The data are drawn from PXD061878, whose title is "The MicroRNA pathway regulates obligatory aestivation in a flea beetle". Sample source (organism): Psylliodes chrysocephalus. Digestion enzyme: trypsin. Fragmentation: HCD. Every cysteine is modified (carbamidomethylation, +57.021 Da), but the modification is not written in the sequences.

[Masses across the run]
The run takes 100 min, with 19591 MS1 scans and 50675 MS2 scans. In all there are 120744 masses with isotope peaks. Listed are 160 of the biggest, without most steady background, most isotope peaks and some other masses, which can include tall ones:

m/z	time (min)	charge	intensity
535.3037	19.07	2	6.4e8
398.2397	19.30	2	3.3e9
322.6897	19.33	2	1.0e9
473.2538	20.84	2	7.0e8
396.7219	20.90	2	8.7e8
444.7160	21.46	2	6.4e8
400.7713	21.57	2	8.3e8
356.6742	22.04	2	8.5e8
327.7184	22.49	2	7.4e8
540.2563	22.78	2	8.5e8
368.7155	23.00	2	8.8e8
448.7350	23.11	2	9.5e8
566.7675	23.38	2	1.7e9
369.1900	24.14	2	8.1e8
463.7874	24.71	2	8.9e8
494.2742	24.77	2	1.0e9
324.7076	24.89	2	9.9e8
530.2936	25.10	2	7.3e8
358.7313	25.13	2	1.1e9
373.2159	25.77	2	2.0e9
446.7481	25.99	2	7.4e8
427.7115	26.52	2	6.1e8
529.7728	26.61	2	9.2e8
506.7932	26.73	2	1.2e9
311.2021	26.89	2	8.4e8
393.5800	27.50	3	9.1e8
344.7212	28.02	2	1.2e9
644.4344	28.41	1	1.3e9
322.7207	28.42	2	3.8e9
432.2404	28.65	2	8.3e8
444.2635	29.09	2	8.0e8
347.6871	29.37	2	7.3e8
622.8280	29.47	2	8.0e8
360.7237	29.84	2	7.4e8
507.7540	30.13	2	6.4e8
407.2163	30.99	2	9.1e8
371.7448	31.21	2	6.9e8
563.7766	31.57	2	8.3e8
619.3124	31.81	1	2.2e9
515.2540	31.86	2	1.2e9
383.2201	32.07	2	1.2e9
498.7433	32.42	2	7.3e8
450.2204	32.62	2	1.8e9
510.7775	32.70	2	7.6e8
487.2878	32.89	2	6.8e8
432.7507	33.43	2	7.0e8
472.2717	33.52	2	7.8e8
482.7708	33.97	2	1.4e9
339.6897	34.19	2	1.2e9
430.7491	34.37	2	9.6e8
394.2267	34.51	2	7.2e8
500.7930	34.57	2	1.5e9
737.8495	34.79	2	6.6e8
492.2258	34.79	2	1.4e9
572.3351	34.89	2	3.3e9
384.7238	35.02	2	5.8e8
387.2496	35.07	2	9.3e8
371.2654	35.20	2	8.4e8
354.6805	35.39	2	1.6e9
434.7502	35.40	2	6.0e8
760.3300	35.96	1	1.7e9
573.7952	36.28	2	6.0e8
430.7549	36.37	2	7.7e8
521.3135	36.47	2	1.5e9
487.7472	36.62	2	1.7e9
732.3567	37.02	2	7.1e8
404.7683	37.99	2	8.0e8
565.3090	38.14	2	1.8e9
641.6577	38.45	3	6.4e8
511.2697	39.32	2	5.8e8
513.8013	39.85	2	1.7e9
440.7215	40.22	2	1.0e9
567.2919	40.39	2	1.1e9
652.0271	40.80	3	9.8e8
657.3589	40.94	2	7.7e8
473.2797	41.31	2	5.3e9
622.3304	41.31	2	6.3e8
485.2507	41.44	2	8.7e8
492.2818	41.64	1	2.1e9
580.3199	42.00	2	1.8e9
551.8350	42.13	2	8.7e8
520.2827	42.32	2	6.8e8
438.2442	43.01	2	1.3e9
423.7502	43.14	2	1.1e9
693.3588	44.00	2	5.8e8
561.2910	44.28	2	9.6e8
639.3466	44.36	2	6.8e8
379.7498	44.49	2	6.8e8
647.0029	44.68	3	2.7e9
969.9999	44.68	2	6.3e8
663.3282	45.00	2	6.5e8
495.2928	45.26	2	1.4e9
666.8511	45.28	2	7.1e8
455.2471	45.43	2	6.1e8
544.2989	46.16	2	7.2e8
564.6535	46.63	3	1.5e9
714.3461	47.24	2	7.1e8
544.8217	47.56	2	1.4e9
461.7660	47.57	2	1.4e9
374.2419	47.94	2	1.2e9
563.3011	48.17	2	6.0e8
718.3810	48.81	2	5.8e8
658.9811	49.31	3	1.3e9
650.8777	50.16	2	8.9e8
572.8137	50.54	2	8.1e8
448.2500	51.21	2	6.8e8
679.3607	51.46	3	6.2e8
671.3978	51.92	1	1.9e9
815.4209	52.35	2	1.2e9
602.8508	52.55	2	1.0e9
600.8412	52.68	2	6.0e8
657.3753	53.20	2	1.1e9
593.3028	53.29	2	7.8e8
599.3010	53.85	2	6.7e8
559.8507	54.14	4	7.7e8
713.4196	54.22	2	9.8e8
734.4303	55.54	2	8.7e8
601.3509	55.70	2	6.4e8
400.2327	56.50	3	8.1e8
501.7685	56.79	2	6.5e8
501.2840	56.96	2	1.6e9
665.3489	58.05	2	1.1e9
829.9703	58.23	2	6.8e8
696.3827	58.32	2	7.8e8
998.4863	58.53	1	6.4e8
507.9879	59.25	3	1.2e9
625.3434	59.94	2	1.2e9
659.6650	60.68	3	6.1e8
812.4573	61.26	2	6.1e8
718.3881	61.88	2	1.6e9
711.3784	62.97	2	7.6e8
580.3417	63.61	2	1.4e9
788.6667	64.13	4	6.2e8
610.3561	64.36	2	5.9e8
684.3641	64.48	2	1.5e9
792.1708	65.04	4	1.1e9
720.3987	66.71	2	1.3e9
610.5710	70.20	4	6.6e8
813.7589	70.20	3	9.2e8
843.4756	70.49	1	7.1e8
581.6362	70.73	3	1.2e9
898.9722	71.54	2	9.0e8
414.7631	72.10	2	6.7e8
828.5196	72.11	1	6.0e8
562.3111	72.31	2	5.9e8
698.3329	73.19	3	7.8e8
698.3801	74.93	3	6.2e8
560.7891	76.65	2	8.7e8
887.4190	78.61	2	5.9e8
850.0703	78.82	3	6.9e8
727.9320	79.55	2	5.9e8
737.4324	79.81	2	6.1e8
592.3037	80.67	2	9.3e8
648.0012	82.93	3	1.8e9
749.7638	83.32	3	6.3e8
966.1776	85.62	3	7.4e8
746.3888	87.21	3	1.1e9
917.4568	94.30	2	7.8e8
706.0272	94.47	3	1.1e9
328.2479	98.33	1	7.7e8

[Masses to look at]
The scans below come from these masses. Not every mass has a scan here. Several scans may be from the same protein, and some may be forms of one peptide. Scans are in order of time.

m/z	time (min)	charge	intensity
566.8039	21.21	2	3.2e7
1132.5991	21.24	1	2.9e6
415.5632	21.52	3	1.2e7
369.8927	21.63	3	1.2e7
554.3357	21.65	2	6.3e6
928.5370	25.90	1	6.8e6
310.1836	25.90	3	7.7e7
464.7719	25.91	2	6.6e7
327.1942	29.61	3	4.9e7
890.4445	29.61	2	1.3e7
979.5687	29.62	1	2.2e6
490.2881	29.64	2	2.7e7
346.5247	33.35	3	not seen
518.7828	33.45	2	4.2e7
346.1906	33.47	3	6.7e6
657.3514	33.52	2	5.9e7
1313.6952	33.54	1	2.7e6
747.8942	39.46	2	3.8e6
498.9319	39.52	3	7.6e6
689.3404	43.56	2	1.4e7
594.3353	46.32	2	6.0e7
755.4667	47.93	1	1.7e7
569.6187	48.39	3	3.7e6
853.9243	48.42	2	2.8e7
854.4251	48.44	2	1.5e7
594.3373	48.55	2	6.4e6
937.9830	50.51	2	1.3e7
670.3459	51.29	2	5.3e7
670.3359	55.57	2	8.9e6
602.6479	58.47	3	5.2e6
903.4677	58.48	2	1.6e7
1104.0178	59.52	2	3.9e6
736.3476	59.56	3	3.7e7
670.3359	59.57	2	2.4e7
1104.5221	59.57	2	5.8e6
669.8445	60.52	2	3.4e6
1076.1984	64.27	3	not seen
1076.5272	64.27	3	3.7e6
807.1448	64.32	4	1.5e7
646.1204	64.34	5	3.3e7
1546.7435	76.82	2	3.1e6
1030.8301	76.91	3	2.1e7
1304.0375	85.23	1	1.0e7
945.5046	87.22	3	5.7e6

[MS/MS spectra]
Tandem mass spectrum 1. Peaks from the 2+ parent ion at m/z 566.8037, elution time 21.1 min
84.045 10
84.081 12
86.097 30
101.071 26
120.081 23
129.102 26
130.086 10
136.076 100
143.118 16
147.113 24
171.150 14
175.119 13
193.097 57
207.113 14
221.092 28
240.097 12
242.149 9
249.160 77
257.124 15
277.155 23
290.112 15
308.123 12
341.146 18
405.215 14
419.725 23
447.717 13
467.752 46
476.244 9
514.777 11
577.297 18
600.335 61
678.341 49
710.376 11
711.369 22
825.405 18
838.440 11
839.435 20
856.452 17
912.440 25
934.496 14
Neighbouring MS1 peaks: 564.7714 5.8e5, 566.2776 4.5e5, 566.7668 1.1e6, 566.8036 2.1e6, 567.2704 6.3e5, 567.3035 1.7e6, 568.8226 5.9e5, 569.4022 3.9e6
Best candidate: YLQQPDQIK
Est. probability: 99%
Next best: none found
Fragment matches: 136.076 -> imm. Y | 249.160 -> a2 | 600.335 -> y5 | 86.097 -> imm. L/I | 129.102 -> y1-H2O | 101.071 -> imm. Q | 147.113 -> y1 | 419.725 -> y7-H2O++ | 277.155 -> b2 | 711.369 -> y6-NH3 | 341.146 -> int QPD | 856.452 -> y7 | 257.124 -> int QQ | 405.215 -> b3 | 84.081 -> imm. K-NH3 | 838.440 -> y7-H2O | 710.376 -> y6-H2O | 84.045 -> imm. Q-NH3 | 130.086 -> y1-NH3 | 242.149 -> int LQ

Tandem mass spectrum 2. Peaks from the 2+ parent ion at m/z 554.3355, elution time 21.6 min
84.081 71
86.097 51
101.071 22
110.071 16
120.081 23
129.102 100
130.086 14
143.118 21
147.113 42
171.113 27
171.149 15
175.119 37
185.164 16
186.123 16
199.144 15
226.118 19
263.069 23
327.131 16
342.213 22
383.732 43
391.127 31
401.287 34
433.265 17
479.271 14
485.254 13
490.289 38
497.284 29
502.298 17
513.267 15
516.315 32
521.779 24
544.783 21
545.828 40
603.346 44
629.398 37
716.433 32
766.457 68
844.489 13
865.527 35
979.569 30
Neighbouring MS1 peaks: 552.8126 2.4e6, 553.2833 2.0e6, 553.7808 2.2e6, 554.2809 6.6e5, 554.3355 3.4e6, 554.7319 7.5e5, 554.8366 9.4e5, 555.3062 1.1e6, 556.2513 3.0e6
Best candidate: KNVHIDLLR
Est. probability: 99%
Next best: none found
Fragment matches: 84.081 -> imm. K-NH3 | 766.457 -> y6 | 86.097 -> imm. L/I | 383.732 -> y6++ | 545.828 -> precursor-NH3++ | 490.289 -> y8++ | 175.119 -> y1 | 629.398 -> y5 | 865.527 -> y7 | 401.287 -> y3 | 516.315 -> y4 | 979.569 -> y8 | 342.213 -> b3 | 226.118 -> b2-NH3 | 433.265 -> y7++ | 110.071 -> imm. H | 479.271 -> b4
Probably mixed in: M(+15.99)DQLTNQLK/2 at m/z 553.78, with 147.113 -> y1 | 263.069 -> b2 | 391.127 -> b3 | 502.298 -> y4 | 603.346 -> y5 | 716.433 -> y6 | 844.489 -> y7

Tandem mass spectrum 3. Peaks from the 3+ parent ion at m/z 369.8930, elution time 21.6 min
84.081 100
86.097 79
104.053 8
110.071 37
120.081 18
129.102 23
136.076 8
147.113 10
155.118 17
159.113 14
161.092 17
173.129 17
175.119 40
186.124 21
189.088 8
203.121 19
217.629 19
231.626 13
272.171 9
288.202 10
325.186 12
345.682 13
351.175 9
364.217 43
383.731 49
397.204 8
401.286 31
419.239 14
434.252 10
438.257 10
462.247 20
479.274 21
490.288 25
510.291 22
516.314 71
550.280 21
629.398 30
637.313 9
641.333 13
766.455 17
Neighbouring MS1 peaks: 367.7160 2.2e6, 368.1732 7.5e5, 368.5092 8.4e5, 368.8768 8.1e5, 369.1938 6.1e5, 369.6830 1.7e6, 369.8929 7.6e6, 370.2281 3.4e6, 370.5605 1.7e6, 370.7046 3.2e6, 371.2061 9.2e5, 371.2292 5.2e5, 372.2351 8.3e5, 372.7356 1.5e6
Same neutral mass as scan 2, at another charge and at about the same time. Recurring here: that scan's b4, y1, y3, y4, y5, y6, y6++ and y8++.
Best candidate: KNVHIDLLR
Est. probability: 99%
Next best: none found
Fragment matches: 84.081 -> imm. K-NH3 | 86.097 -> imm. L/I | 516.314 -> y4 | 383.731 -> y6++ | 364.217 -> precursor-NH3+++ | 175.119 -> y1 | 110.071 -> imm. H | 401.286 -> y3 | 629.398 -> y5 | 490.288 -> y8++ | 479.274 -> b4 | 462.247 -> b4-NH3 | 766.455 -> y6 | 345.682 -> b6-NH3++ | 231.626 -> b4-NH3++ | 325.186 -> b3-NH3 | 288.202 -> y2 | 351.175 -> int NVH

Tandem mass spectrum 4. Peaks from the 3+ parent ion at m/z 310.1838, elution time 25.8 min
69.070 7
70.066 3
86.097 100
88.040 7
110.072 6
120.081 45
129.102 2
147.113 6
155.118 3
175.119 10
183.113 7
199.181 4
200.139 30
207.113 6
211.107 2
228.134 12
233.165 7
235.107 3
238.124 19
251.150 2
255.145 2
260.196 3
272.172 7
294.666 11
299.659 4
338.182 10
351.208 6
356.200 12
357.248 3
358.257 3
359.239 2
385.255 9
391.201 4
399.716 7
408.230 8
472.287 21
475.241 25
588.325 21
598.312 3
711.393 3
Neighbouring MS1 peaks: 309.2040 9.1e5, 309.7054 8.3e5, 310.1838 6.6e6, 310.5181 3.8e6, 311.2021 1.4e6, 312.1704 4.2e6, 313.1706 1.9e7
Best candidate: INLLHYR
Est. probability: 99%
Next best: none found
Fragment matches: 86.097 -> imm. L/I | 200.139 -> a2 | 475.241 -> y3 | 588.325 -> y4 | 238.124 -> y3++ | 228.134 -> b2 | 294.666 -> y4++ | 175.119 -> y1 | 338.182 -> y2 | 408.230 -> y6++ | 399.716 -> y6-NH3++ | 110.072 -> imm. H | 351.208 -> y5++ | 251.150 -> int LH | 211.107 -> b2-NH3

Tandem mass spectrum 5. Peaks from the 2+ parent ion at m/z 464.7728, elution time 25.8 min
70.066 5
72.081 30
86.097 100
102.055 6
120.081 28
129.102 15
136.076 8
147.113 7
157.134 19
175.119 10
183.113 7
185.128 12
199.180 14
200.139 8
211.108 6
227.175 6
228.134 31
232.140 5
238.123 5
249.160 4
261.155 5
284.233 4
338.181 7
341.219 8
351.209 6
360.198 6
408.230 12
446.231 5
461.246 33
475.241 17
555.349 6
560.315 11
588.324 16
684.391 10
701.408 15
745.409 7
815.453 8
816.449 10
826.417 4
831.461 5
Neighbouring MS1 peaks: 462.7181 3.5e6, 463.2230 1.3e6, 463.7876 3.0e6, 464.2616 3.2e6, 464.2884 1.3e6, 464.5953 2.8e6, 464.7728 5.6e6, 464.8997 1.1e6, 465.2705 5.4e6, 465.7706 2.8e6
Same neutral mass as scan 4, at another charge and at about the same time. The peaks in common include that scan's b2, y1, y2, y3, y4, y5++ and y6++.
Best candidate: INLLHYR
Est. probability: 99%
Next best: none found
Fragment matches: 86.097 -> imm. L/I | 228.134 -> b2 | 475.241 -> y3 | 588.324 -> y4 | 701.408 -> y5 | 199.180 -> int LL-CO | 408.230 -> y6++ | 175.119 -> y1 | 815.453 -> y6 | 200.139 -> a2 | 136.076 -> imm. Y | 341.219 -> b3 | 338.181 -> y2 | 227.175 -> int LL | 211.108 -> b2-NH3 | 351.209 -> y5++

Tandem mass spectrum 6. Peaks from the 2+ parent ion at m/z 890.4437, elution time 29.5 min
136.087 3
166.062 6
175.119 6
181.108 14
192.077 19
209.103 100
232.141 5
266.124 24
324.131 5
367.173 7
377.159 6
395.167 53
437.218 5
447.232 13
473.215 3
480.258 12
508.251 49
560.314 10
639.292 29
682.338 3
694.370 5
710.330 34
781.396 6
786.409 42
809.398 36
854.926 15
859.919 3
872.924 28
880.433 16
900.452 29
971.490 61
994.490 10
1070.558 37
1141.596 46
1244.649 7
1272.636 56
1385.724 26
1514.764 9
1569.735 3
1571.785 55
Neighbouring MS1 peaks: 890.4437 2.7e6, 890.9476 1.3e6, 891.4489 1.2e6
Best candidate: AHGEIMAVANPELSQGR
Est. probability: 99%
Next best: none found
Fragment matches: 209.103 -> b2 | 971.490 -> y9 | 1272.636 -> y12 | 1571.785 -> y15 | 395.167 -> b4 | 508.251 -> b5 | 1141.596 -> y11 | 786.409 -> y7 | 1070.558 -> y10 | 809.398 -> b8 | 710.330 -> b7 | 639.292 -> b6 | 900.452 -> y8 | 1385.724 -> y13 | 266.124 -> b3 | 880.433 -> b9 | 854.926 -> y16++ | 181.108 -> a2 | 447.232 -> y4 | 480.258 -> a5 | 560.314 -> y5 | 1514.764 -> y14 | 367.173 -> a4 | 377.159 -> b4-H2O | 175.119 -> y1 | 232.141 -> y2 | 437.218 -> int HGEI | 324.131 -> int HGE | 682.338 -> a7

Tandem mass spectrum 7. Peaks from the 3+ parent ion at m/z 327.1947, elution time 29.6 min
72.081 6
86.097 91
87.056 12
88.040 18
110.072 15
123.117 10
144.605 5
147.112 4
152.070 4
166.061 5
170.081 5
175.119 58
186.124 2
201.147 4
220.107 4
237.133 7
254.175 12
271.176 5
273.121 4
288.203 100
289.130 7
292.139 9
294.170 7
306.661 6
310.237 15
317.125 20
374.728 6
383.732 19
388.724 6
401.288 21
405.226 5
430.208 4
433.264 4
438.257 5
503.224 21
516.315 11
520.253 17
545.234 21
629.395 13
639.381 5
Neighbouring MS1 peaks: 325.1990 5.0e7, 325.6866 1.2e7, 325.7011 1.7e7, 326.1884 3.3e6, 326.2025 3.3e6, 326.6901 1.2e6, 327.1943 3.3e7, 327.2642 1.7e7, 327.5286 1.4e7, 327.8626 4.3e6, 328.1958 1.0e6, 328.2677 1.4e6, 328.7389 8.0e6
Relative to scan 2, this peptide measures about 128.09 Da lighter. Shared peaks include that scan's y1, y3, y4, y5, y6++ and y7++.
Best candidate: NVHIDLLR
Est. probability: 99%
Next best: none found
Fragment matches: 288.203 -> y2 | 86.097 -> imm. L/I | 175.119 -> y1 | 401.288 -> y3 | 383.732 -> y6++ | 88.040 -> imm. D | 110.072 -> imm. H | 629.395 -> y5 | 87.056 -> a1 | 516.315 -> y4 | 237.133 -> int VH | 72.081 -> imm. V | 374.728 -> y6-H2O++ | 144.605 -> y2++ | 271.176 -> y2-NH3 | 201.147 -> y3++ | 433.264 -> y7++ | 186.124 -> a2

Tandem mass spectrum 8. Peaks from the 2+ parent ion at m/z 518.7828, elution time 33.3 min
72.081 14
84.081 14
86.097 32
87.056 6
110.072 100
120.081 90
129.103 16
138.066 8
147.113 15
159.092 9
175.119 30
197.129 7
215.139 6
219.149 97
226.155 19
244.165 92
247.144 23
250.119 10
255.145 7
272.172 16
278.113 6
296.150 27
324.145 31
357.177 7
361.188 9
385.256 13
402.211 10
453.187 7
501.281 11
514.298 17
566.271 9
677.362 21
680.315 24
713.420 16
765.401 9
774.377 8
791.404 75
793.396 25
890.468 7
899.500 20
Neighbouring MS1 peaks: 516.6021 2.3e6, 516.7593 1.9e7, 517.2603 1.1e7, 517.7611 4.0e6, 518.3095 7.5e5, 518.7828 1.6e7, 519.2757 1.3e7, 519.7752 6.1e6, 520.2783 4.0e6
Best candidate: HWELNLPK
Est. probability: 99%
Next best: none found
Fragment matches: 110.072 -> imm. H | 244.165 -> y2 | 86.097 -> imm. L/I | 324.145 -> b2 | 296.150 -> a2 | 793.396 -> b6 | 680.315 -> b5 | 899.500 -> y7 | 226.155 -> y2-H2O | 713.420 -> y6 | 129.103 -> y1-H2O | 147.113 -> y1 | 84.081 -> imm. K-NH3 | 765.401 -> a6 | 566.271 -> b4 | 159.092 -> imm. W | 357.177 -> int ELN | 453.187 -> b3 | 87.056 -> imm. N

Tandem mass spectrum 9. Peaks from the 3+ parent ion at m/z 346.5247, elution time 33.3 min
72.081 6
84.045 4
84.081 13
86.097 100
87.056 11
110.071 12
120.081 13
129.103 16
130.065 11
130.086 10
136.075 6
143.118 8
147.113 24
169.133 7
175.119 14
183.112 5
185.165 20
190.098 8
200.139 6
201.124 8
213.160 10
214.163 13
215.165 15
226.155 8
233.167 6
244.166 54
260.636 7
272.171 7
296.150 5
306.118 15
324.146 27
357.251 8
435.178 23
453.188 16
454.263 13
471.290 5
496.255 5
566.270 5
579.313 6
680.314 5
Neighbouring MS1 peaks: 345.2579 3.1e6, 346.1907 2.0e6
Best candidate: HWELNLPK picked at isotope +1
Est. probability: 99%
Next best: none found
Fragment matches: 86.097 -> imm. L/I | 244.166 -> y2 | 324.146 -> b2 | 147.113 -> y1 | 435.178 -> b3-H2O | 453.188 -> b3 | 129.103 -> y1-H2O | 84.081 -> imm. K-NH3 | 454.263 -> y4-NH3 | 110.071 -> imm. H | 87.056 -> imm. N | 130.086 -> y1-NH3 | 226.155 -> y2-H2O | 357.251 -> y3 | 471.290 -> y4 | 566.270 -> b4 | 680.314 -> b5 | 296.150 -> a2 | 84.045 -> imm. E-H2O

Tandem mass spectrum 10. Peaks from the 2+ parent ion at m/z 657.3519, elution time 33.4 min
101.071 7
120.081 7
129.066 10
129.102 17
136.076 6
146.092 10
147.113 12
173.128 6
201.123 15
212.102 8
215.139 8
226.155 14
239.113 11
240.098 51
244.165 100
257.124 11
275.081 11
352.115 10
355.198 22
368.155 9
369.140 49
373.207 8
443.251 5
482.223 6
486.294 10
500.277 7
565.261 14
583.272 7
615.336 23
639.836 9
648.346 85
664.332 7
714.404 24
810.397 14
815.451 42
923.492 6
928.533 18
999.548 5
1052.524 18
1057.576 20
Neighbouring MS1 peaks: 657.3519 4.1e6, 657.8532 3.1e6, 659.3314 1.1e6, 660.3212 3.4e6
Best candidate: QQELTVEIEPK
Est. probability: 99%
Next best: none found
Fragment matches: 244.165 -> y2 | 648.346 -> precursor-H2O++ | 240.098 -> b2-NH3 | 369.140 -> b3-NH3 | 815.451 -> y7 | 714.404 -> y6 | 615.336 -> y5 | 355.198 -> y3-H2O | 1057.576 -> y9 | 928.533 -> y8 | 1052.524 -> b9-H2O | 129.102 -> y1-H2O | 201.123 -> int TV | 226.155 -> y2-H2O | 810.397 -> b7-H2O | 147.113 -> y1 | 239.113 -> b2-H2O | 257.124 -> b2 | 486.294 -> y4 | 368.155 -> b3-H2O | 215.139 -> int LT | 373.207 -> y3 | 101.071 -> a1 | 583.272 -> b5-NH3 | 173.128 -> int TV-CO | 482.223 -> b4-NH3 | 443.251 -> int ELTV

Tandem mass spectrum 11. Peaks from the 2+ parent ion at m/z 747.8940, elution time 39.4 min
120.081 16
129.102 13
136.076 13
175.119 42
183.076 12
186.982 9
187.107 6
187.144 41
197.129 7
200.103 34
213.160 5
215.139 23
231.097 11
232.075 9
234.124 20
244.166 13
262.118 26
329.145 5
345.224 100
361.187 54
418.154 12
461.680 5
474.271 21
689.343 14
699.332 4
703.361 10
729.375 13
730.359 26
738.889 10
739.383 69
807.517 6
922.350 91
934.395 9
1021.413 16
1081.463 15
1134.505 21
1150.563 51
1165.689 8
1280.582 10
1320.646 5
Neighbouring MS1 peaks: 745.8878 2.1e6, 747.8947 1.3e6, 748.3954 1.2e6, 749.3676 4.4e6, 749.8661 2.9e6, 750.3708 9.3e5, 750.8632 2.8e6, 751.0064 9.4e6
Best candidate: RVFSNNGIFDGLR
Est. probability: 60%
Next best: something else (prob. 40%)
Fragment matches: 345.224 -> y3 | 739.383 -> precursor-NH3++ | 1150.563 -> b10 | 175.119 -> y1 | 120.081 -> imm. F | 738.889 -> precursor-H2O++ | 1320.646 -> b12

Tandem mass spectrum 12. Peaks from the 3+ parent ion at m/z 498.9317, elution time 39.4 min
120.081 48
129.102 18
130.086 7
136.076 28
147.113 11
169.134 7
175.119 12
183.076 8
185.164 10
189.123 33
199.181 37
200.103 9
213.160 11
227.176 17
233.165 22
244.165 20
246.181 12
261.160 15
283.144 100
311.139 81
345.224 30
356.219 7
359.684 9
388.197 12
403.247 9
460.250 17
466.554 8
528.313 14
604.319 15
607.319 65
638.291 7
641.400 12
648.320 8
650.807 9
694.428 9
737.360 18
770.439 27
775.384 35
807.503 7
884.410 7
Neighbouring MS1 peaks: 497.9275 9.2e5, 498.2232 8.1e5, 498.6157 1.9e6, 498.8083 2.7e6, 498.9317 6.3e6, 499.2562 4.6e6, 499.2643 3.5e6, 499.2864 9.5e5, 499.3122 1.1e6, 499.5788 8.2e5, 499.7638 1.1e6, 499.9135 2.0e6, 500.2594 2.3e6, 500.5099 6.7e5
Best candidate: RVFSNNGIFDGLR
Est. probability: 99%
Next best: none found
Fragment matches: 607.319 -> y5 | 120.081 -> b2-NH3++ | 775.384 -> b7 | 345.224 -> y3 | 460.250 -> y4 | 604.319 -> b5 | 175.119 -> y1 | 388.197 -> b7++ | 403.247 -> b3 | 359.684 -> b6++

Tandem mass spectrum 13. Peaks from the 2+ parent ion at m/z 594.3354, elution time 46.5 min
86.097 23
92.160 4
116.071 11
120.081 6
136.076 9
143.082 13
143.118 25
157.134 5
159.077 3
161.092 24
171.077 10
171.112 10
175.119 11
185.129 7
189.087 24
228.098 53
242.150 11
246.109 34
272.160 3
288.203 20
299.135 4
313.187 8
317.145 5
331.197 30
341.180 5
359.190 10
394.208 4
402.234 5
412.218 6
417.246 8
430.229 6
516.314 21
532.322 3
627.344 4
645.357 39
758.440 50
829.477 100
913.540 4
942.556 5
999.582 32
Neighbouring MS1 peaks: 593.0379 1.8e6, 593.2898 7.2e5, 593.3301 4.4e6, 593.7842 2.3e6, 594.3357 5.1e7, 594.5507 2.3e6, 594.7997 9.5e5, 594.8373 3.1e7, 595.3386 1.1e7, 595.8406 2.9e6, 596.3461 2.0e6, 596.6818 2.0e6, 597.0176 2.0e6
Best candidate: STGIALEVEIR
Est. probability: 99%
Next best: none found
Fragment matches: 829.477 -> y7 | 228.098 -> b3-H2O | 758.440 -> y6 | 645.357 -> y5 | 246.109 -> b3 | 999.582 -> y9 | 331.197 -> a4 | 143.118 -> int GI-CO | 161.092 -> a2 | 189.087 -> b2 | 86.097 -> imm. L/I | 516.314 -> y4 | 288.203 -> y2 | 175.119 -> y1 | 242.150 -> int GIA | 171.077 -> b2-H2O | 359.190 -> b4 | 171.112 -> int GI | 417.246 -> y3 | 185.129 -> int IA | 412.218 -> b5-H2O | 430.229 -> b5 | 157.134 -> int IA-CO | 942.556 -> y8 | 341.180 -> b4-H2O | 402.234 -> a5 | 627.344 -> y5-H2O | 159.077 -> int TG | 272.160 -> int TGI

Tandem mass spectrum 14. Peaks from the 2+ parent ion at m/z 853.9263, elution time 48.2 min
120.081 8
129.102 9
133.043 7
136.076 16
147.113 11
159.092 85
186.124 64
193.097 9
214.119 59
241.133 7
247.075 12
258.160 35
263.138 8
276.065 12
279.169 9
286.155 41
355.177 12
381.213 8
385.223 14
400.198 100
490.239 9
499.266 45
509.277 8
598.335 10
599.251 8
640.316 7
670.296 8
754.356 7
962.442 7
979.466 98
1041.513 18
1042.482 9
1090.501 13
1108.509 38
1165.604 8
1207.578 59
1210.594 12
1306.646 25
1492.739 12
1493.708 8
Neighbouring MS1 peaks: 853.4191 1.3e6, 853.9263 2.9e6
Best candidate: NVWVVEPQNMQAYK picked at isotope +1
Est. probability: 99%
Next best: none found
Fragment matches: 400.198 -> b3 | 979.466 -> y8 | 159.092 -> imm. W | 186.124 -> a2 | 214.119 -> b2 | 1207.578 -> y10 | 499.266 -> b4 | 286.155 -> int VW | 1108.509 -> y9 | 258.160 -> int VW-CO | 1306.646 -> y11 | 136.076 -> imm. Y | 385.223 -> int VWV | 1090.501 -> y9-H2O | 1492.739 -> y12 | 147.113 -> y1 | 598.335 -> b5 | 129.102 -> y1-H2O | 490.239 -> y8++ | 381.213 -> y3 | 670.296 -> int PQNMQA | 509.277 -> y4 | 640.316 -> y5 | 754.356 -> y6 | 962.442 -> y8-NH3

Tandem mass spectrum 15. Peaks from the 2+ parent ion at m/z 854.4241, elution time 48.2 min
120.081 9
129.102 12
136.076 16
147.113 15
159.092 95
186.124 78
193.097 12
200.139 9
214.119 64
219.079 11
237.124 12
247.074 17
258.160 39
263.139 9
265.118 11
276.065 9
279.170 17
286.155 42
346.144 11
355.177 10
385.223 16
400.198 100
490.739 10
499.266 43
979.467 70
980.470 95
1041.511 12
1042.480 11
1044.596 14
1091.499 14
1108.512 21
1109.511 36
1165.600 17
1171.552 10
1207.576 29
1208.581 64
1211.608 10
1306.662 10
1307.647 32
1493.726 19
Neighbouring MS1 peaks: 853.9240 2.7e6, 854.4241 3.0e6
Best candidate: NVWVVEPQNMQAYK picked at isotope +2
Est. probability: 90%
Next best: none found
Fragment matches: 400.198 -> b3 | 980.470 -> y8 isotope | 159.092 -> imm. W | 186.124 -> a2 | 979.467 -> y8 | 214.119 -> b2 | 1208.581 -> y10 isotope | 499.266 -> b4 | 286.155 -> int VW | 258.160 -> int VW-CO | 1109.511 -> y9 isotope | 1207.576 -> y10 | 1108.512 -> y9 | 385.223 -> int VWV | 136.076 -> imm. Y | 147.113 -> y1 | 129.102 -> y1-H2O

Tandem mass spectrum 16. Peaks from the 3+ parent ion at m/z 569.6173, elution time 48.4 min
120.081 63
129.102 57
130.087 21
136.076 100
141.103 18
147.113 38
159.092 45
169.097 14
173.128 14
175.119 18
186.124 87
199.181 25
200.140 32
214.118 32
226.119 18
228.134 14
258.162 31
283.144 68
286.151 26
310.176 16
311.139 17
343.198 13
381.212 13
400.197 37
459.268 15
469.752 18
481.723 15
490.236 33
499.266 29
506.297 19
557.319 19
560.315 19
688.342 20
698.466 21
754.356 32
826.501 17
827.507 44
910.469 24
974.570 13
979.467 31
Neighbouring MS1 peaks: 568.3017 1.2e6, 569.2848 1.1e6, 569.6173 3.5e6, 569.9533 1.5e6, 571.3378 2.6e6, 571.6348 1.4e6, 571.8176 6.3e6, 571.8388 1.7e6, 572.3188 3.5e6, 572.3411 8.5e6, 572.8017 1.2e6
Best candidate: NVWVVEPQNMQAYK picked at isotope +1
Est. probability: 99%
Next best: none found
Fragment matches: 136.076 -> imm. Y | 186.124 -> a2 | 129.102 -> y1-H2O | 159.092 -> imm. W | 147.113 -> y1 | 400.197 -> b3 | 490.236 -> y8++ | 754.356 -> y6 | 214.118 -> b2 | 979.467 -> y8 | 499.266 -> b4 | 130.087 -> y1-NH3 | 226.119 -> int PQ | 310.176 -> y2 | 481.723 -> y8-NH3++ | 381.212 -> y3

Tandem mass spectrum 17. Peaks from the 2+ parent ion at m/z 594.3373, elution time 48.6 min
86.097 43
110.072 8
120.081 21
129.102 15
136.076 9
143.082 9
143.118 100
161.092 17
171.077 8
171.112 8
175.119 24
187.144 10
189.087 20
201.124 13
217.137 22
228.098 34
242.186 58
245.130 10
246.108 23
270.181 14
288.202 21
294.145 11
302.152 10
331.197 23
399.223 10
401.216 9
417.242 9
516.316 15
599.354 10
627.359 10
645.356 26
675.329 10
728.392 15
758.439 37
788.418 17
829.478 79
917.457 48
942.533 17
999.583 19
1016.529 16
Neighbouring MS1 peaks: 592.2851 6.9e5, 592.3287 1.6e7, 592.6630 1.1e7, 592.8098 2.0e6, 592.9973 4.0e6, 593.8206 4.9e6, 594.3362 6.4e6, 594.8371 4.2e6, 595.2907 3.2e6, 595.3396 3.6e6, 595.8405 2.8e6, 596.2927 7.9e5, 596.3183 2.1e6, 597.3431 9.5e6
Same precursor as scan 13, but 2 min later. The peaks in common include that scan's y1, y2, y3, y4, y5, y6, y7 and y9.
Best candidate: STGIALEVEIR
Est. probability: 99%
Next best: none found
Fragment matches: 143.118 -> int GI-CO | 829.478 -> y7 | 86.097 -> imm. L/I | 758.439 -> y6 | 228.098 -> b3-H2O | 645.356 -> y5 | 175.119 -> y1 | 246.108 -> b3 | 288.202 -> y2 | 189.087 -> b2 | 999.583 -> y9 | 161.092 -> a2 | 516.316 -> y4 | 417.242 -> y3 | 171.112 -> int GI | 171.077 -> b2-H2O

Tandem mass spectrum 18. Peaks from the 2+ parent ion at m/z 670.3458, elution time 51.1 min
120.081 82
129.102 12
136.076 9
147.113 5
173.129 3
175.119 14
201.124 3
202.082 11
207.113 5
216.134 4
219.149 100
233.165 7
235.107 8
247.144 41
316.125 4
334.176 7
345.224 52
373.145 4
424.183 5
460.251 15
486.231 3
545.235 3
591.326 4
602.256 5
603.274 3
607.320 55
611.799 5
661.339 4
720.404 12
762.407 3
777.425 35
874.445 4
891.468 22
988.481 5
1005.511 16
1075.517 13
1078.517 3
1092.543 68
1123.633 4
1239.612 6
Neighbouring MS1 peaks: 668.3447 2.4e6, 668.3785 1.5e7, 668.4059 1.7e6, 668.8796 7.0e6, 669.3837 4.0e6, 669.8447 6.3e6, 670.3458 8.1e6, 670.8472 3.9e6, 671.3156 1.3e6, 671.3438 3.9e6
Best candidate: VFSNNGIFDGLR picked at isotope +1
Est. probability: 99%
Next best: none found
Fragment matches: 219.149 -> a2 | 120.081 -> imm. F | 1092.543 -> y10 | 607.320 -> y5 | 345.224 -> y3 | 247.144 -> b2 | 777.425 -> y7 | 891.468 -> y8 | 1005.511 -> y9 | 460.251 -> y4 | 175.119 -> y1 | 1075.517 -> y10-NH3 | 720.404 -> y6 | 202.082 -> int SN | 235.107 -> int FS | 334.176 -> b3 | 1239.612 -> y11 | 207.113 -> int FS-CO | 602.256 -> b6-NH3 | 988.481 -> y9-NH3 | 611.799 -> y11-NH3++ | 874.445 -> y8-NH3 | 373.145 -> int SNNG | 316.125 -> int SNN | 545.235 -> b5-NH3

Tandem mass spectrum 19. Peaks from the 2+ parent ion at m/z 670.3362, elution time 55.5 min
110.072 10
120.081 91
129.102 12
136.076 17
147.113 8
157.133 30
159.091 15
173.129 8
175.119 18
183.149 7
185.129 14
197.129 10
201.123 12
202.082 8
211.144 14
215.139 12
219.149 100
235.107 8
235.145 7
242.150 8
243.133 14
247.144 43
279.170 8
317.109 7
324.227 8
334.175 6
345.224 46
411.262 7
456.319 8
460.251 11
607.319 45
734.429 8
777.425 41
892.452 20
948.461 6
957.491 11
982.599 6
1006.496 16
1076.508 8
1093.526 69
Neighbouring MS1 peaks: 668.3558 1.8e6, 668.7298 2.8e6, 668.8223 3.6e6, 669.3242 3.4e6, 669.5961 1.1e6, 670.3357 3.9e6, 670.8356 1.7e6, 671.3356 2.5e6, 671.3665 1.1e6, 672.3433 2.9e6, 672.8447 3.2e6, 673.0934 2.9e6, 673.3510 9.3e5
Compared with scan 12, the neutral mass is about 155.12 Da lighter. Recurring here: scan 12's y1, y3, y4 and y5.
Best candidate: VFSNN(+0.98)GIFDGLR
Est. probability: 99%
Next best: none found
Fragment matches: 219.149 -> a2 | 120.081 -> imm. F | 1093.526 -> y10 | 345.224 -> y3 | 607.319 -> y5 | 247.144 -> b2 | 777.425 -> y7 | 892.452 -> y8 | 175.119 -> y1 | 1006.496 -> y9 | 460.251 -> y4 | 1076.508 -> y10-NH3 | 202.082 -> int SN | 235.107 -> int FS | 317.109 -> int SNN(+0.98) | 334.175 -> b3

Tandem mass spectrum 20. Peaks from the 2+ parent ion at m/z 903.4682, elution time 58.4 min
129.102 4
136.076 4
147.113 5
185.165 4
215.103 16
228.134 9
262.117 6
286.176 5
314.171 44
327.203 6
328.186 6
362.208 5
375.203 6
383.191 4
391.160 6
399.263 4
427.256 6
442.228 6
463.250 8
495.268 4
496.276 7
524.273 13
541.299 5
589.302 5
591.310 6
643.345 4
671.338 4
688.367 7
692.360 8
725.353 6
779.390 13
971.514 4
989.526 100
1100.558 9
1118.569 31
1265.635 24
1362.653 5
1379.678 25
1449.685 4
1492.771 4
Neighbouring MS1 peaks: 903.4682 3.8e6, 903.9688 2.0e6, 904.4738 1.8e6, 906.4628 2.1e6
Best candidate: VDVLNFEPLSTQTSQK
Est. probability: 99%
Next best: none found
Fragment matches: 989.526 -> y9 | 314.171 -> b3 | 1118.569 -> y10 | 1379.678 -> y12 | 1265.635 -> y11 | 215.103 -> b2 | 779.390 -> y7 | 524.273 -> b5-NH3 | 228.134 -> int LN | 1100.558 -> y10-H2O | 692.360 -> y6 | 463.250 -> y4 | 688.367 -> b6 | 262.117 -> int NF | 427.256 -> b4 | 391.160 -> int NFE | 442.228 -> int DVLN | 375.203 -> int LNF | 327.203 -> int VLN | 328.186 -> int DVL | 591.310 -> y5 | 541.299 -> b5 | 1362.653 -> y12-NH3 | 147.113 -> y1 | 362.208 -> y3 | 286.176 -> a3 | 971.514 -> y9-H2O | 129.102 -> y1-H2O | 399.263 -> a4 | 671.338 -> b6-NH3 | 1492.771 -> y13 | 495.268 -> y9++

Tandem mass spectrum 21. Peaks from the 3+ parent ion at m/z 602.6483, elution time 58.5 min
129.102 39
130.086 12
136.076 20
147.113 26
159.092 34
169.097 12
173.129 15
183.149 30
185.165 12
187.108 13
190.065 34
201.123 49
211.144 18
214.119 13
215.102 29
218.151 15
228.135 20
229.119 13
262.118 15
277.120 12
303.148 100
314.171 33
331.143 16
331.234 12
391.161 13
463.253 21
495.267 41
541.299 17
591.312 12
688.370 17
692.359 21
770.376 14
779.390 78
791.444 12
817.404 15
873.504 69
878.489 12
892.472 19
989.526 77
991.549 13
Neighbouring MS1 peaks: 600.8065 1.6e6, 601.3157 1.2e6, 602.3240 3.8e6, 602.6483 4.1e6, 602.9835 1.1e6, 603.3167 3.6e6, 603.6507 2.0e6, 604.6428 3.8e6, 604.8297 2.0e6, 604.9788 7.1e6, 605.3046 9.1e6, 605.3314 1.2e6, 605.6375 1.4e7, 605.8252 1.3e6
The same neutral mass as scan 20, in a different charge state and at about the same time. Shared peaks include that scan's b6, y1, y4, y5, y6, y7, y9 and y9++.
Best candidate: VDVLNFEPLSTQTSQK
Est. probability: 99%
Next best: none found
Fragment matches: 779.390 -> y7 | 989.526 -> y9 | 201.123 -> int LS | 495.267 -> y9++ | 129.102 -> y1-H2O | 314.171 -> b3 | 183.149 -> int PL-CO | 215.102 -> b2 | 147.113 -> y1 | 692.359 -> y6 | 463.253 -> y4 | 228.135 -> int LN | 892.472 -> y8 | 211.144 -> int PL | 688.370 -> b6 | 541.299 -> b5 | 262.118 -> int NF | 173.129 -> int LS-CO | 817.404 -> b7 | 187.108 -> a2 | 391.161 -> int NFE | 130.086 -> y1-NH3 | 277.120 -> int FE | 591.312 -> y5

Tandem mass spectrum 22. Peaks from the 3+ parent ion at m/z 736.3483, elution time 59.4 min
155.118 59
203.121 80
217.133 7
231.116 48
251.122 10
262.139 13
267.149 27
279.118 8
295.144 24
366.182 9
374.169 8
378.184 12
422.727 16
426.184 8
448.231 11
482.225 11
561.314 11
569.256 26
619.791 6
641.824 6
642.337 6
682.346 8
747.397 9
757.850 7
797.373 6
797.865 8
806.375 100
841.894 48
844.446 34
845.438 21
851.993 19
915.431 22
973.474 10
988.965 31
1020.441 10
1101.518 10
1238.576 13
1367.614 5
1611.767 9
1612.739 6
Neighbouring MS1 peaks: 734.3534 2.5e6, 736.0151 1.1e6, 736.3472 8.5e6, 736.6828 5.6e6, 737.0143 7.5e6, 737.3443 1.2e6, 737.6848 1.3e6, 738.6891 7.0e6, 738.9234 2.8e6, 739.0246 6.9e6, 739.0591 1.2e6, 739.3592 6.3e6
Best candidate: VMFFAPFEHQQYISGYDK
Est. probability: 99%
Next best: none found
Fragment matches: 806.375 -> y13++ | 203.121 -> a2 | 231.116 -> b2 | 841.894 -> y14++ | 988.965 -> y16++ | 267.149 -> int FF-CO | 569.256 -> y5 | 295.144 -> int FF | 915.431 -> y15++ | 1238.576 -> y10 | 262.139 -> y2 | 378.184 -> b3 | 482.225 -> y4 | 1101.518 -> y9 | 973.474 -> y8 | 251.122 -> int MF-CO | 366.182 -> int FFA | 374.169 -> int PFE | 426.184 -> int MFF | 797.865 -> y13-NH3++ | 682.346 -> y6 | 279.118 -> int MF | 757.850 -> y12++ | 619.791 -> y10++ | 797.373 -> y13-H2O++ | 1367.614 -> y11

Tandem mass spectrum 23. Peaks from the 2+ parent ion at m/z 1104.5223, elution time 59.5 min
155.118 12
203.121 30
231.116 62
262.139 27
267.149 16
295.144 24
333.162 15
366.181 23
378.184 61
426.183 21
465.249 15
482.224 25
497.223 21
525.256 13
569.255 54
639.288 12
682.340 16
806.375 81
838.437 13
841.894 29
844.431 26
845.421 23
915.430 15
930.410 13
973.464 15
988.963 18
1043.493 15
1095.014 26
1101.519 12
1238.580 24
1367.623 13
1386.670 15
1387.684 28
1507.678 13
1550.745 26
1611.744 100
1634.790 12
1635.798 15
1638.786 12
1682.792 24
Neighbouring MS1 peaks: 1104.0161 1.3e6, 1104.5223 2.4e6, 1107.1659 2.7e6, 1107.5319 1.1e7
Best candidate: VMFFAPFEHQQYISGYDK picked at isotope +1
Est. probability: 99%
Next best: none found
Fragment matches: 1611.744 -> y13 | 806.375 -> y13++ | 231.116 -> b2 | 378.184 -> b3 | 569.255 -> y5 | 203.121 -> a2 | 841.894 -> y14++ | 262.139 -> y2 | 1095.014 -> precursor-H2O++ | 482.224 -> y4 | 1238.580 -> y10 | 295.144 -> int FF | 1682.792 -> y14 | 366.181 -> int FFA | 497.223 -> int MFFA | 426.183 -> int MFF | 988.963 -> y16++ | 267.149 -> int FF-CO | 682.340 -> y6 | 973.464 -> y8 | 915.430 -> y15++ | 1507.678 -> b12-H2O | 1367.623 -> y11 | 525.256 -> b4 | 1101.519 -> y9 | 639.288 -> int PFEHQ | 1638.786 -> b13

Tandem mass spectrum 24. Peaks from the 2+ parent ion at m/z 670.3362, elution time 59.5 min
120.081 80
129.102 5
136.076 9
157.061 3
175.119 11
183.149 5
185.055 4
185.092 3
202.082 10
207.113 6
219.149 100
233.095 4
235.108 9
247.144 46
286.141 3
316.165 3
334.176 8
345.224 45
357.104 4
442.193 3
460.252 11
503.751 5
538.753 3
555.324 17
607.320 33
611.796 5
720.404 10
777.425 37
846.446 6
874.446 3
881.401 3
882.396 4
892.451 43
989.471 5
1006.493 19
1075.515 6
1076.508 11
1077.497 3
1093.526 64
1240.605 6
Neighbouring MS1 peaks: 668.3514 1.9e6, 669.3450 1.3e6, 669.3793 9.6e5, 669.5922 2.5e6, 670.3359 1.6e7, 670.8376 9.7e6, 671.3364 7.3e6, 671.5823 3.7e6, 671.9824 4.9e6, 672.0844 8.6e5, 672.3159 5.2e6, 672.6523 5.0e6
The same precursor as scan 19, but 4 min later. Shared peaks include that scan's y1, y3, y4, y5, y7, y8, y9 and y10.
Best candidate: VFSNN(+0.98)GIFDGLR
Est. probability: 99%
Next best: none found
Fragment matches: 219.149 -> a2 | 120.081 -> imm. F | 1093.526 -> y10 | 247.144 -> b2 | 345.224 -> y3 | 892.451 -> y8 | 777.425 -> y7 | 607.320 -> y5 | 1006.493 -> y9 | 175.119 -> y1 | 460.252 -> y4 | 1076.508 -> y10-NH3 | 720.404 -> y6 | 202.082 -> int SN | 235.108 -> int FS | 334.176 -> b3 | 207.113 -> int FS-CO | 1075.515 -> y10-H2O | 1240.605 -> y11 | 989.471 -> y9-NH3 | 503.751 -> y9++ | 611.796 -> y11-H2O++ | 316.165 -> b3-H2O | 874.446 -> y8-H2O | 286.141 -> int N(+0.98)GI | 538.753 -> y10-NH3++

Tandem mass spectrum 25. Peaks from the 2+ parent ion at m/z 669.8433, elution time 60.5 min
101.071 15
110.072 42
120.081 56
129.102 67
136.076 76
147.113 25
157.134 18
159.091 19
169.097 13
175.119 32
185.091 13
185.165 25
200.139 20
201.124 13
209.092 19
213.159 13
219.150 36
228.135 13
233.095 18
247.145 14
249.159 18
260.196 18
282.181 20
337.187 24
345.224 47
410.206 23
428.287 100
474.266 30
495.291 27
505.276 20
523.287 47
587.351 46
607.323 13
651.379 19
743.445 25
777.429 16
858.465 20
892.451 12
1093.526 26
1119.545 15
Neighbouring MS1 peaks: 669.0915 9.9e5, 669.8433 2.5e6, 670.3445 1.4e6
Compared with scan 19, the neutral mass is about 0.99 Da lighter. The peaks in common include scan 19's b2, y1, y3, y5 and y7.
Best candidate: VFSNNGIFDGLR
Est. probability: 70%
Next best: something else (prob. 30%)
Fragment matches: 120.081 -> imm. F | 345.224 -> y3 | 219.150 -> a2 | 175.119 -> y1 | 777.429 -> y7 | 247.145 -> b2 | 607.323 -> y5

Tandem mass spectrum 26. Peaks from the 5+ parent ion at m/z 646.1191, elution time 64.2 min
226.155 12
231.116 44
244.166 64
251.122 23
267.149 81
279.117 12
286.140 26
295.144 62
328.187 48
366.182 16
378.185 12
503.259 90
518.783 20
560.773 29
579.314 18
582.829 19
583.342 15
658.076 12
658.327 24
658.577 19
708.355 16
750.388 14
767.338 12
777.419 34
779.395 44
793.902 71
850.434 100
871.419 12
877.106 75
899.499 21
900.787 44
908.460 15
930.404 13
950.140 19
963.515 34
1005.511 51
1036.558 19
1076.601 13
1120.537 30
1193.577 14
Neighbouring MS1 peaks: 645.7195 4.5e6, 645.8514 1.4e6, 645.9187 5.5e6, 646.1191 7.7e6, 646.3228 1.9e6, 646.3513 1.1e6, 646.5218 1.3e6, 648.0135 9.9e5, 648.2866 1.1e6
Best candidate: VMFFAPFEHQQYISGYDKHWELNLPK picked at isotope +2
Est. probability: 75%
Next best: VMFFAPFEHQQ(+0.98)YISGYDKHWELNLPK picked at isotope +1 (prob. 5%); VMFFAPFEHQ(+0.98)QYISGYDKHWELNLPK picked at isotope +1 (prob. 5%)
A deamidated peptide is hard to tell from a heavier isotope of the unmodified one.
Fragment matches (top candidate): 877.106 -> y21+++ | 793.902 -> y13++ | 244.166 -> y2 | 900.787 -> y22+++ | 231.116 -> b2 | 899.499 -> y7 | 518.783 -> y8++ | 1036.558 -> y8 | 582.829 -> y9++ | 366.182 -> int FFA | 750.388 -> y12++ | 226.155 -> y2-H2O | 378.185 -> b3

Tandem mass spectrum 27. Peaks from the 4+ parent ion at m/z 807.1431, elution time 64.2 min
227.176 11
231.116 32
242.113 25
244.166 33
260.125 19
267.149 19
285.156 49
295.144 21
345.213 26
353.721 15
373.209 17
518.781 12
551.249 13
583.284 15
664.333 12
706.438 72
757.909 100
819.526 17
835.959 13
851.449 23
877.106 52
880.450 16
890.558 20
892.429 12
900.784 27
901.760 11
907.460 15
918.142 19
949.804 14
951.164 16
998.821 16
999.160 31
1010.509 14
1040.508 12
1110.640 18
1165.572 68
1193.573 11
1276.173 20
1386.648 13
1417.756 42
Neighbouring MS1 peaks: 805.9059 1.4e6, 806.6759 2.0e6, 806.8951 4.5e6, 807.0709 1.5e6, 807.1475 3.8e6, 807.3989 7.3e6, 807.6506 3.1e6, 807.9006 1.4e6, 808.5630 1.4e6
Best candidate: VMFFAPFEHQQ(+0.98)YISGYDKHWELNLPK
Est. probability: 25%
Next best: VMFFAPFEHQ(+0.98)QYISGYDKHWELNLPK (prob. 25%); something else (prob. 50%)
Localization is not certain.
Fragment matches (top candidate): 244.166 -> y2 | 231.116 -> b2 | 999.160 -> y24+++ | 518.781 -> y8++ | 1193.573 -> y19++

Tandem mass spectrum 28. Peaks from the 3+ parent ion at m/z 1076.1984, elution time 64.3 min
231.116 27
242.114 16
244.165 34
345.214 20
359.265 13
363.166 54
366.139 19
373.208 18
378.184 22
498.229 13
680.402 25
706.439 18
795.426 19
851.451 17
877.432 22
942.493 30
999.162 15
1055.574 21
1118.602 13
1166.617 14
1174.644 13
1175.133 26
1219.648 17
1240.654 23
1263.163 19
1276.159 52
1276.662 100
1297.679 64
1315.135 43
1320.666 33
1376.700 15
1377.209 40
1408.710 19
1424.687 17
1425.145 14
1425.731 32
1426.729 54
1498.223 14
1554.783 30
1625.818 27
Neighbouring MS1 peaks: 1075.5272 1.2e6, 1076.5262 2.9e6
Best candidate: VMFFAPFEHQQYISGYDKHWELNLPK picked at isotope +2
Est. probability: 55%
Next best: something else (prob. 45%)
Fragment matches: 1426.729 -> y11-NH3 isotope | 1315.135 -> y21++ | 244.165 -> y2 | 1425.731 -> y11-NH3 | 231.116 -> b2 | 378.184 -> b3

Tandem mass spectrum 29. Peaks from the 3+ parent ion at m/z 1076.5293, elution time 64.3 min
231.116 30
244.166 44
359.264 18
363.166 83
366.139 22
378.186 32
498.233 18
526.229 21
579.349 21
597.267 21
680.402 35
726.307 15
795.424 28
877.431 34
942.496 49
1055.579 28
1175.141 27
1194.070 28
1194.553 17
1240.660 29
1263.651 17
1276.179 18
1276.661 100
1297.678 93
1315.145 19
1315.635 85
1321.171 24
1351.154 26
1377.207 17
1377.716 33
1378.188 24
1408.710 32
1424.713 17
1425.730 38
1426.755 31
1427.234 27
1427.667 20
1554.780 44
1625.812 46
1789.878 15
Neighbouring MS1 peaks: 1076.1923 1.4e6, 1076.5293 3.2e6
Best candidate: VMFFAPFEHQQYISGYDKHWELN(+0.98)LPK picked at isotope +2
Est. probability: 25%
Next best: VMFFAPFEHQ(+0.98)QYISGYDKHWELNLPK picked at isotope +2 (prob. 10%); VMFFAPFEHQQ(+0.98)YISGYDKHWELNLPK picked at isotope +2 (prob. 10%); VMFFAPFEHQQYISGYDKHWELNLPK picked at isotope +3 (prob. 10%); something else (prob. 45%)
A deamidated peptide is hard to tell from a heavier isotope of the unmodified one.
Fragment matches (top candidate): 1315.635 -> y21++ | 244.166 -> y2 | 1425.730 -> y11-H2O | 378.186 -> b3 | 231.116 -> b2 | 1351.154 -> y22++ | 1263.651 -> y10-NH3

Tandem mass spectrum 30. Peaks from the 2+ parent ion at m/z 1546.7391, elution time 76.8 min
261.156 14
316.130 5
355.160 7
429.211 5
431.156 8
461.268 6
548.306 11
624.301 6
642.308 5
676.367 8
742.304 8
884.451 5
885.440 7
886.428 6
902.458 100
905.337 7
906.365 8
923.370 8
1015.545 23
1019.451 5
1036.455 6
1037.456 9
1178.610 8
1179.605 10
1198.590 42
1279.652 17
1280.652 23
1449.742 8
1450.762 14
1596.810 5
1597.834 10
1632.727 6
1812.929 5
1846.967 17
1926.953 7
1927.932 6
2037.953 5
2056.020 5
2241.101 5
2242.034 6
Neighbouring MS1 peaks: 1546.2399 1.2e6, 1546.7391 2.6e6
Best candidate: ELWEDSYIQNSQ(+0.98)FGITYLPEQSTVNK picked at isotope +2
Est. probability: 45%
Next best: ELWEDSYIQN(+0.98)SQFGITYLPEQSTVNK picked at isotope +2 (prob. 40%); something else (prob. 15%)
Fragment matches (top candidate): 902.458 -> y8 | 1280.652 -> y11 isotope | 1015.545 -> y9 | 1279.652 -> y11 | 261.156 -> y2 | 548.306 -> y5 | 1179.605 -> y10 isotope | 1037.456 -> b8 isotope | 1178.610 -> y10 | 1449.742 -> y13 | 676.367 -> y6 | 431.156 -> int WED | 742.304 -> b6-H2O | 923.370 -> b7 | 885.440 -> y8-NH3 | 1926.953 -> y17 | 355.160 -> int PEQ | 461.268 -> y4 | 1036.455 -> b8 | 1812.929 -> y16 | 316.130 -> int WE | 884.451 -> y8-H2O | 429.211 -> b3 | 642.308 -> int PEQSTV | 2037.953 -> y18-NH3 | 1596.810 -> y14

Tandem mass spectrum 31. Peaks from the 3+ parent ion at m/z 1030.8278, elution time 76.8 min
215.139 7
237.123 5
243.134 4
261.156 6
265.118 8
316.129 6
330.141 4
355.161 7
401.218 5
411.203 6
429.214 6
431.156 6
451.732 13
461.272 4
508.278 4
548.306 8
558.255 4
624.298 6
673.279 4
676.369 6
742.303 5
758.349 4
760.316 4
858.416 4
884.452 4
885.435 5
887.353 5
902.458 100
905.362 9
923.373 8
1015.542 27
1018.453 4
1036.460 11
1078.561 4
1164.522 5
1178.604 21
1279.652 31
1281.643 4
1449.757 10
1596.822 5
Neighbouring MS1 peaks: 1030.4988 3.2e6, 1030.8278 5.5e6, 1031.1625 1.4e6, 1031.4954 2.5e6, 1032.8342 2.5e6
Best candidate: ELWEDSYIQNSQFGITYLPEQSTVNK picked at isotope +1
Est. probability: 75%
Next best: ELWEDSYIQN(+0.98)SQFGITYLPEQSTVNK (prob. 15%)
A deamidated peptide is hard to tell from a heavier isotope of the unmodified one.
Fragment matches (top candidate): 902.458 -> y8 | 1279.652 -> y11 | 1015.542 -> y9 | 1178.604 -> y10 | 451.732 -> y8++ | 1036.460 -> b8 | 1449.757 -> y13 | 905.362 -> b7-H2O | 923.373 -> b7 | 265.118 -> int TY | 548.306 -> y5 | 355.161 -> int PEQ | 215.139 -> a2 | 261.156 -> y2 | 431.156 -> int WED | 676.369 -> y6 | 411.203 -> b3-H2O | 316.129 -> int WE | 429.214 -> b3 | 742.303 -> b6-H2O | 885.435 -> y8-NH3 | 1164.522 -> b9 | 401.218 -> a3 | 1596.822 -> y14 | 237.123 -> int TY-CO | 461.272 -> y4 | 330.141 -> int QNS | 1018.453 -> b8-H2O | 760.316 -> b6 | 673.279 -> b5 | 558.255 -> b4 | 884.452 -> y8-H2O | 508.278 -> y9++ | 243.134 -> b2

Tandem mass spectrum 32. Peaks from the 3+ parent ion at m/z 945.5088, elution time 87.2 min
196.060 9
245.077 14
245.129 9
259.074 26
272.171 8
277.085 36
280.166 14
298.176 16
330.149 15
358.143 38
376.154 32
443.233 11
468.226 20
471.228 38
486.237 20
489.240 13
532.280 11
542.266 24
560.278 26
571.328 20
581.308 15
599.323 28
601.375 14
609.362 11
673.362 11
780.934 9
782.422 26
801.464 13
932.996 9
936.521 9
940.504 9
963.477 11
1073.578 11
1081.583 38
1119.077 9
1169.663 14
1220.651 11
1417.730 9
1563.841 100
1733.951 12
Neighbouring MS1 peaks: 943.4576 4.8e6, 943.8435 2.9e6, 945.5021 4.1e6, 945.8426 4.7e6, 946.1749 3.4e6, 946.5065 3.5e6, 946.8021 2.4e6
Best candidate: EM(+15.99)VLALPTVMGIPFVFHYATPMLIK
Est. probability: 99%
Next best: none found
Fragment matches: 1563.841 -> y13 | 471.228 -> b4-H2O | 1081.583 -> y19++ | 358.143 -> b3-H2O | 277.085 -> b2 | 376.154 -> b3 | 599.323 -> int PTVMGI | 560.278 -> b5 | 782.422 -> y13++ | 259.074 -> b2-H2O | 542.266 -> b5-H2O | 486.237 -> int PTVMG | 298.176 -> int PTV | 330.149 -> int TPM | 601.375 -> y5 | 280.166 -> int PTV-H2O | 489.240 -> b4 | 1733.951 -> y15 | 1220.651 -> y10 | 609.362 -> b6-CH4SO | 1073.578 -> y9 | 443.233 -> int TPML | 532.280 -> a5 | 673.362 -> b6 | 936.521 -> y8 | 245.129 -> int PF | 932.996 -> y16++

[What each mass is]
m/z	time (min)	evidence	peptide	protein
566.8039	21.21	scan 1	YLQQPDQIK	Vitellogenin (A0A9P0GA57)
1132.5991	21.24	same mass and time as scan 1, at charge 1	YLQQPDQIK	Vitellogenin (A0A9P0GA57)
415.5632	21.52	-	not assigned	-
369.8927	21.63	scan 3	KNVHIDLLR	Vitellogenin (A0A9P0GA57)
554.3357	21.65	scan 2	KNVHIDLLR	Vitellogenin (A0A9P0GA57)
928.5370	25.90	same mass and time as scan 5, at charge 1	INLLHYR	Vitellogenin (A0A9P0GA57)
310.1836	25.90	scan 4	INLLHYR	Vitellogenin (A0A9P0GA57)
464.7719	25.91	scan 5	INLLHYR	Vitellogenin (A0A9P0GA57)
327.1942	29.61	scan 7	NVHIDLLR	Vitellogenin (A0A9P0GA57)
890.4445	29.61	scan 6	AHGEIMAVANPELSQGR	Vitellogenin (A0A9P0GA57)
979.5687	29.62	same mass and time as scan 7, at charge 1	NVHIDLLR	Vitellogenin (A0A9P0GA57)
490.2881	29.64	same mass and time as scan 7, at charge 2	NVHIDLLR	Vitellogenin (A0A9P0GA57)
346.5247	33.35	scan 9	HWELNLPK picked at isotope +1	Vitellogenin (A0A9P0GA57)
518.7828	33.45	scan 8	HWELNLPK	Vitellogenin (A0A9P0GA57)
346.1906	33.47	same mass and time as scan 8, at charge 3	HWELNLPK	Vitellogenin (A0A9P0GA57)
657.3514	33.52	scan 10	QQELTVEIEPK	Vitellogenin (A0A9P0GA57)
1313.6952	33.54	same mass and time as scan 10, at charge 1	QQELTVEIEPK	Vitellogenin (A0A9P0GA57)
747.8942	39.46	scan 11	RVFSNNGIFDGLR (uncertain)	Vitellogenin (A0A9P0GA57), if the peptide is right
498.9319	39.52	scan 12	RVFSNNGIFDGLR	Vitellogenin (A0A9P0GA57)
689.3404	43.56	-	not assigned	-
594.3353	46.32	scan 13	STGIALEVEIR	Vitellogenin (A0A9P0GA57)
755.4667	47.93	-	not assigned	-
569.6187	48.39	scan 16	NVWVVEPQNMQAYK picked at isotope +1	Vitellogenin (A0A9P0GA57)
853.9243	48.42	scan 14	NVWVVEPQNMQAYK picked at isotope +1	Vitellogenin (A0A9P0GA57)
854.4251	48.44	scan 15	NVWVVEPQNMQAYK picked at isotope +2	Vitellogenin (A0A9P0GA57)
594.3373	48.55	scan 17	STGIALEVEIR	Vitellogenin (A0A9P0GA57)
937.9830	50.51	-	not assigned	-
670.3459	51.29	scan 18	VFSNNGIFDGLR picked at isotope +1	Vitellogenin (A0A9P0GA57)
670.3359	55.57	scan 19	VFSNN(+0.98)GIFDGLR	Vitellogenin (A0A9P0GA57)
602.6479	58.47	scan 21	VDVLNFEPLSTQTSQK	Vitellogenin (A0A9P0GA57)
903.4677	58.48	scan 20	VDVLNFEPLSTQTSQK	Vitellogenin (A0A9P0GA57)
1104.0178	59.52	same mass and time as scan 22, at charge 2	VMFFAPFEHQQYISGYDK	Vitellogenin (A0A9P0GA57)
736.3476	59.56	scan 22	VMFFAPFEHQQYISGYDK	Vitellogenin (A0A9P0GA57)
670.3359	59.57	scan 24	VFSNN(+0.98)GIFDGLR	Vitellogenin (A0A9P0GA57)
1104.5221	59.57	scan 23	VMFFAPFEHQQYISGYDK picked at isotope +1	Vitellogenin (A0A9P0GA57)
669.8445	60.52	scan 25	VFSNNGIFDGLR (uncertain)	Vitellogenin (A0A9P0GA57), if the peptide is right
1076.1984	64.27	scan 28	VMFFAPFEHQQYISGYDKHWELNLPK picked at isotope +2 (uncertain)	Vitellogenin (A0A9P0GA57), if the peptide is right
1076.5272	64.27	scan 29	VMFFAPFEHQQYISGYDKHWELN(+0.98)LPK picked at isotope +2 (only a guess)	Vitellogenin (A0A9P0GA57), if the peptide is right
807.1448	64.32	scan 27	VMFFAPFEHQQ(+0.98)YISGYDKHWELNLPK (only a guess)	Vitellogenin (A0A9P0GA57), if the peptide is right
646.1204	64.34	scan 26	VMFFAPFEHQQYISGYDKHWELNLPK picked at isotope +2 (uncertain)	Vitellogenin (A0A9P0GA57)
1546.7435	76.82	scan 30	ELWEDSYIQNSQ(+0.98)FGITYLPEQSTVNK picked at isotope +2 (uncertain)	Vitellogenin (A0A9P0GA57)
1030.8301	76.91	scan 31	ELWEDSYIQNSQFGITYLPEQSTVNK picked at isotope +1 (uncertain)	Vitellogenin (A0A9P0GA57)
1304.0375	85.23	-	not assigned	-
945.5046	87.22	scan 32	EM(+15.99)VLALPTVMGIPFVFHYATPMLIK	Vitellogenin (A0A9P0GA57)

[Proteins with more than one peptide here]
- Scans 1, 2, 3, 4, 5, 6, 7, 8, 9, 10, 12, 13, 14, 15, 16, 17, 18, 19, 20, 21, 22, 23, 24, 26, 30, 31 and 32: 16 peptides of Vitellogenin (PSYICH_LOCUS4159, A0A9P0GA57). These scans cover residues 931-981, 998-1023, 1034-1044, 1049-1055, 1063-1092, 1099-1109 and 1113-1160 of its 1802 residues. Scans 11, 25, 27, 28 and 29 may belong here too.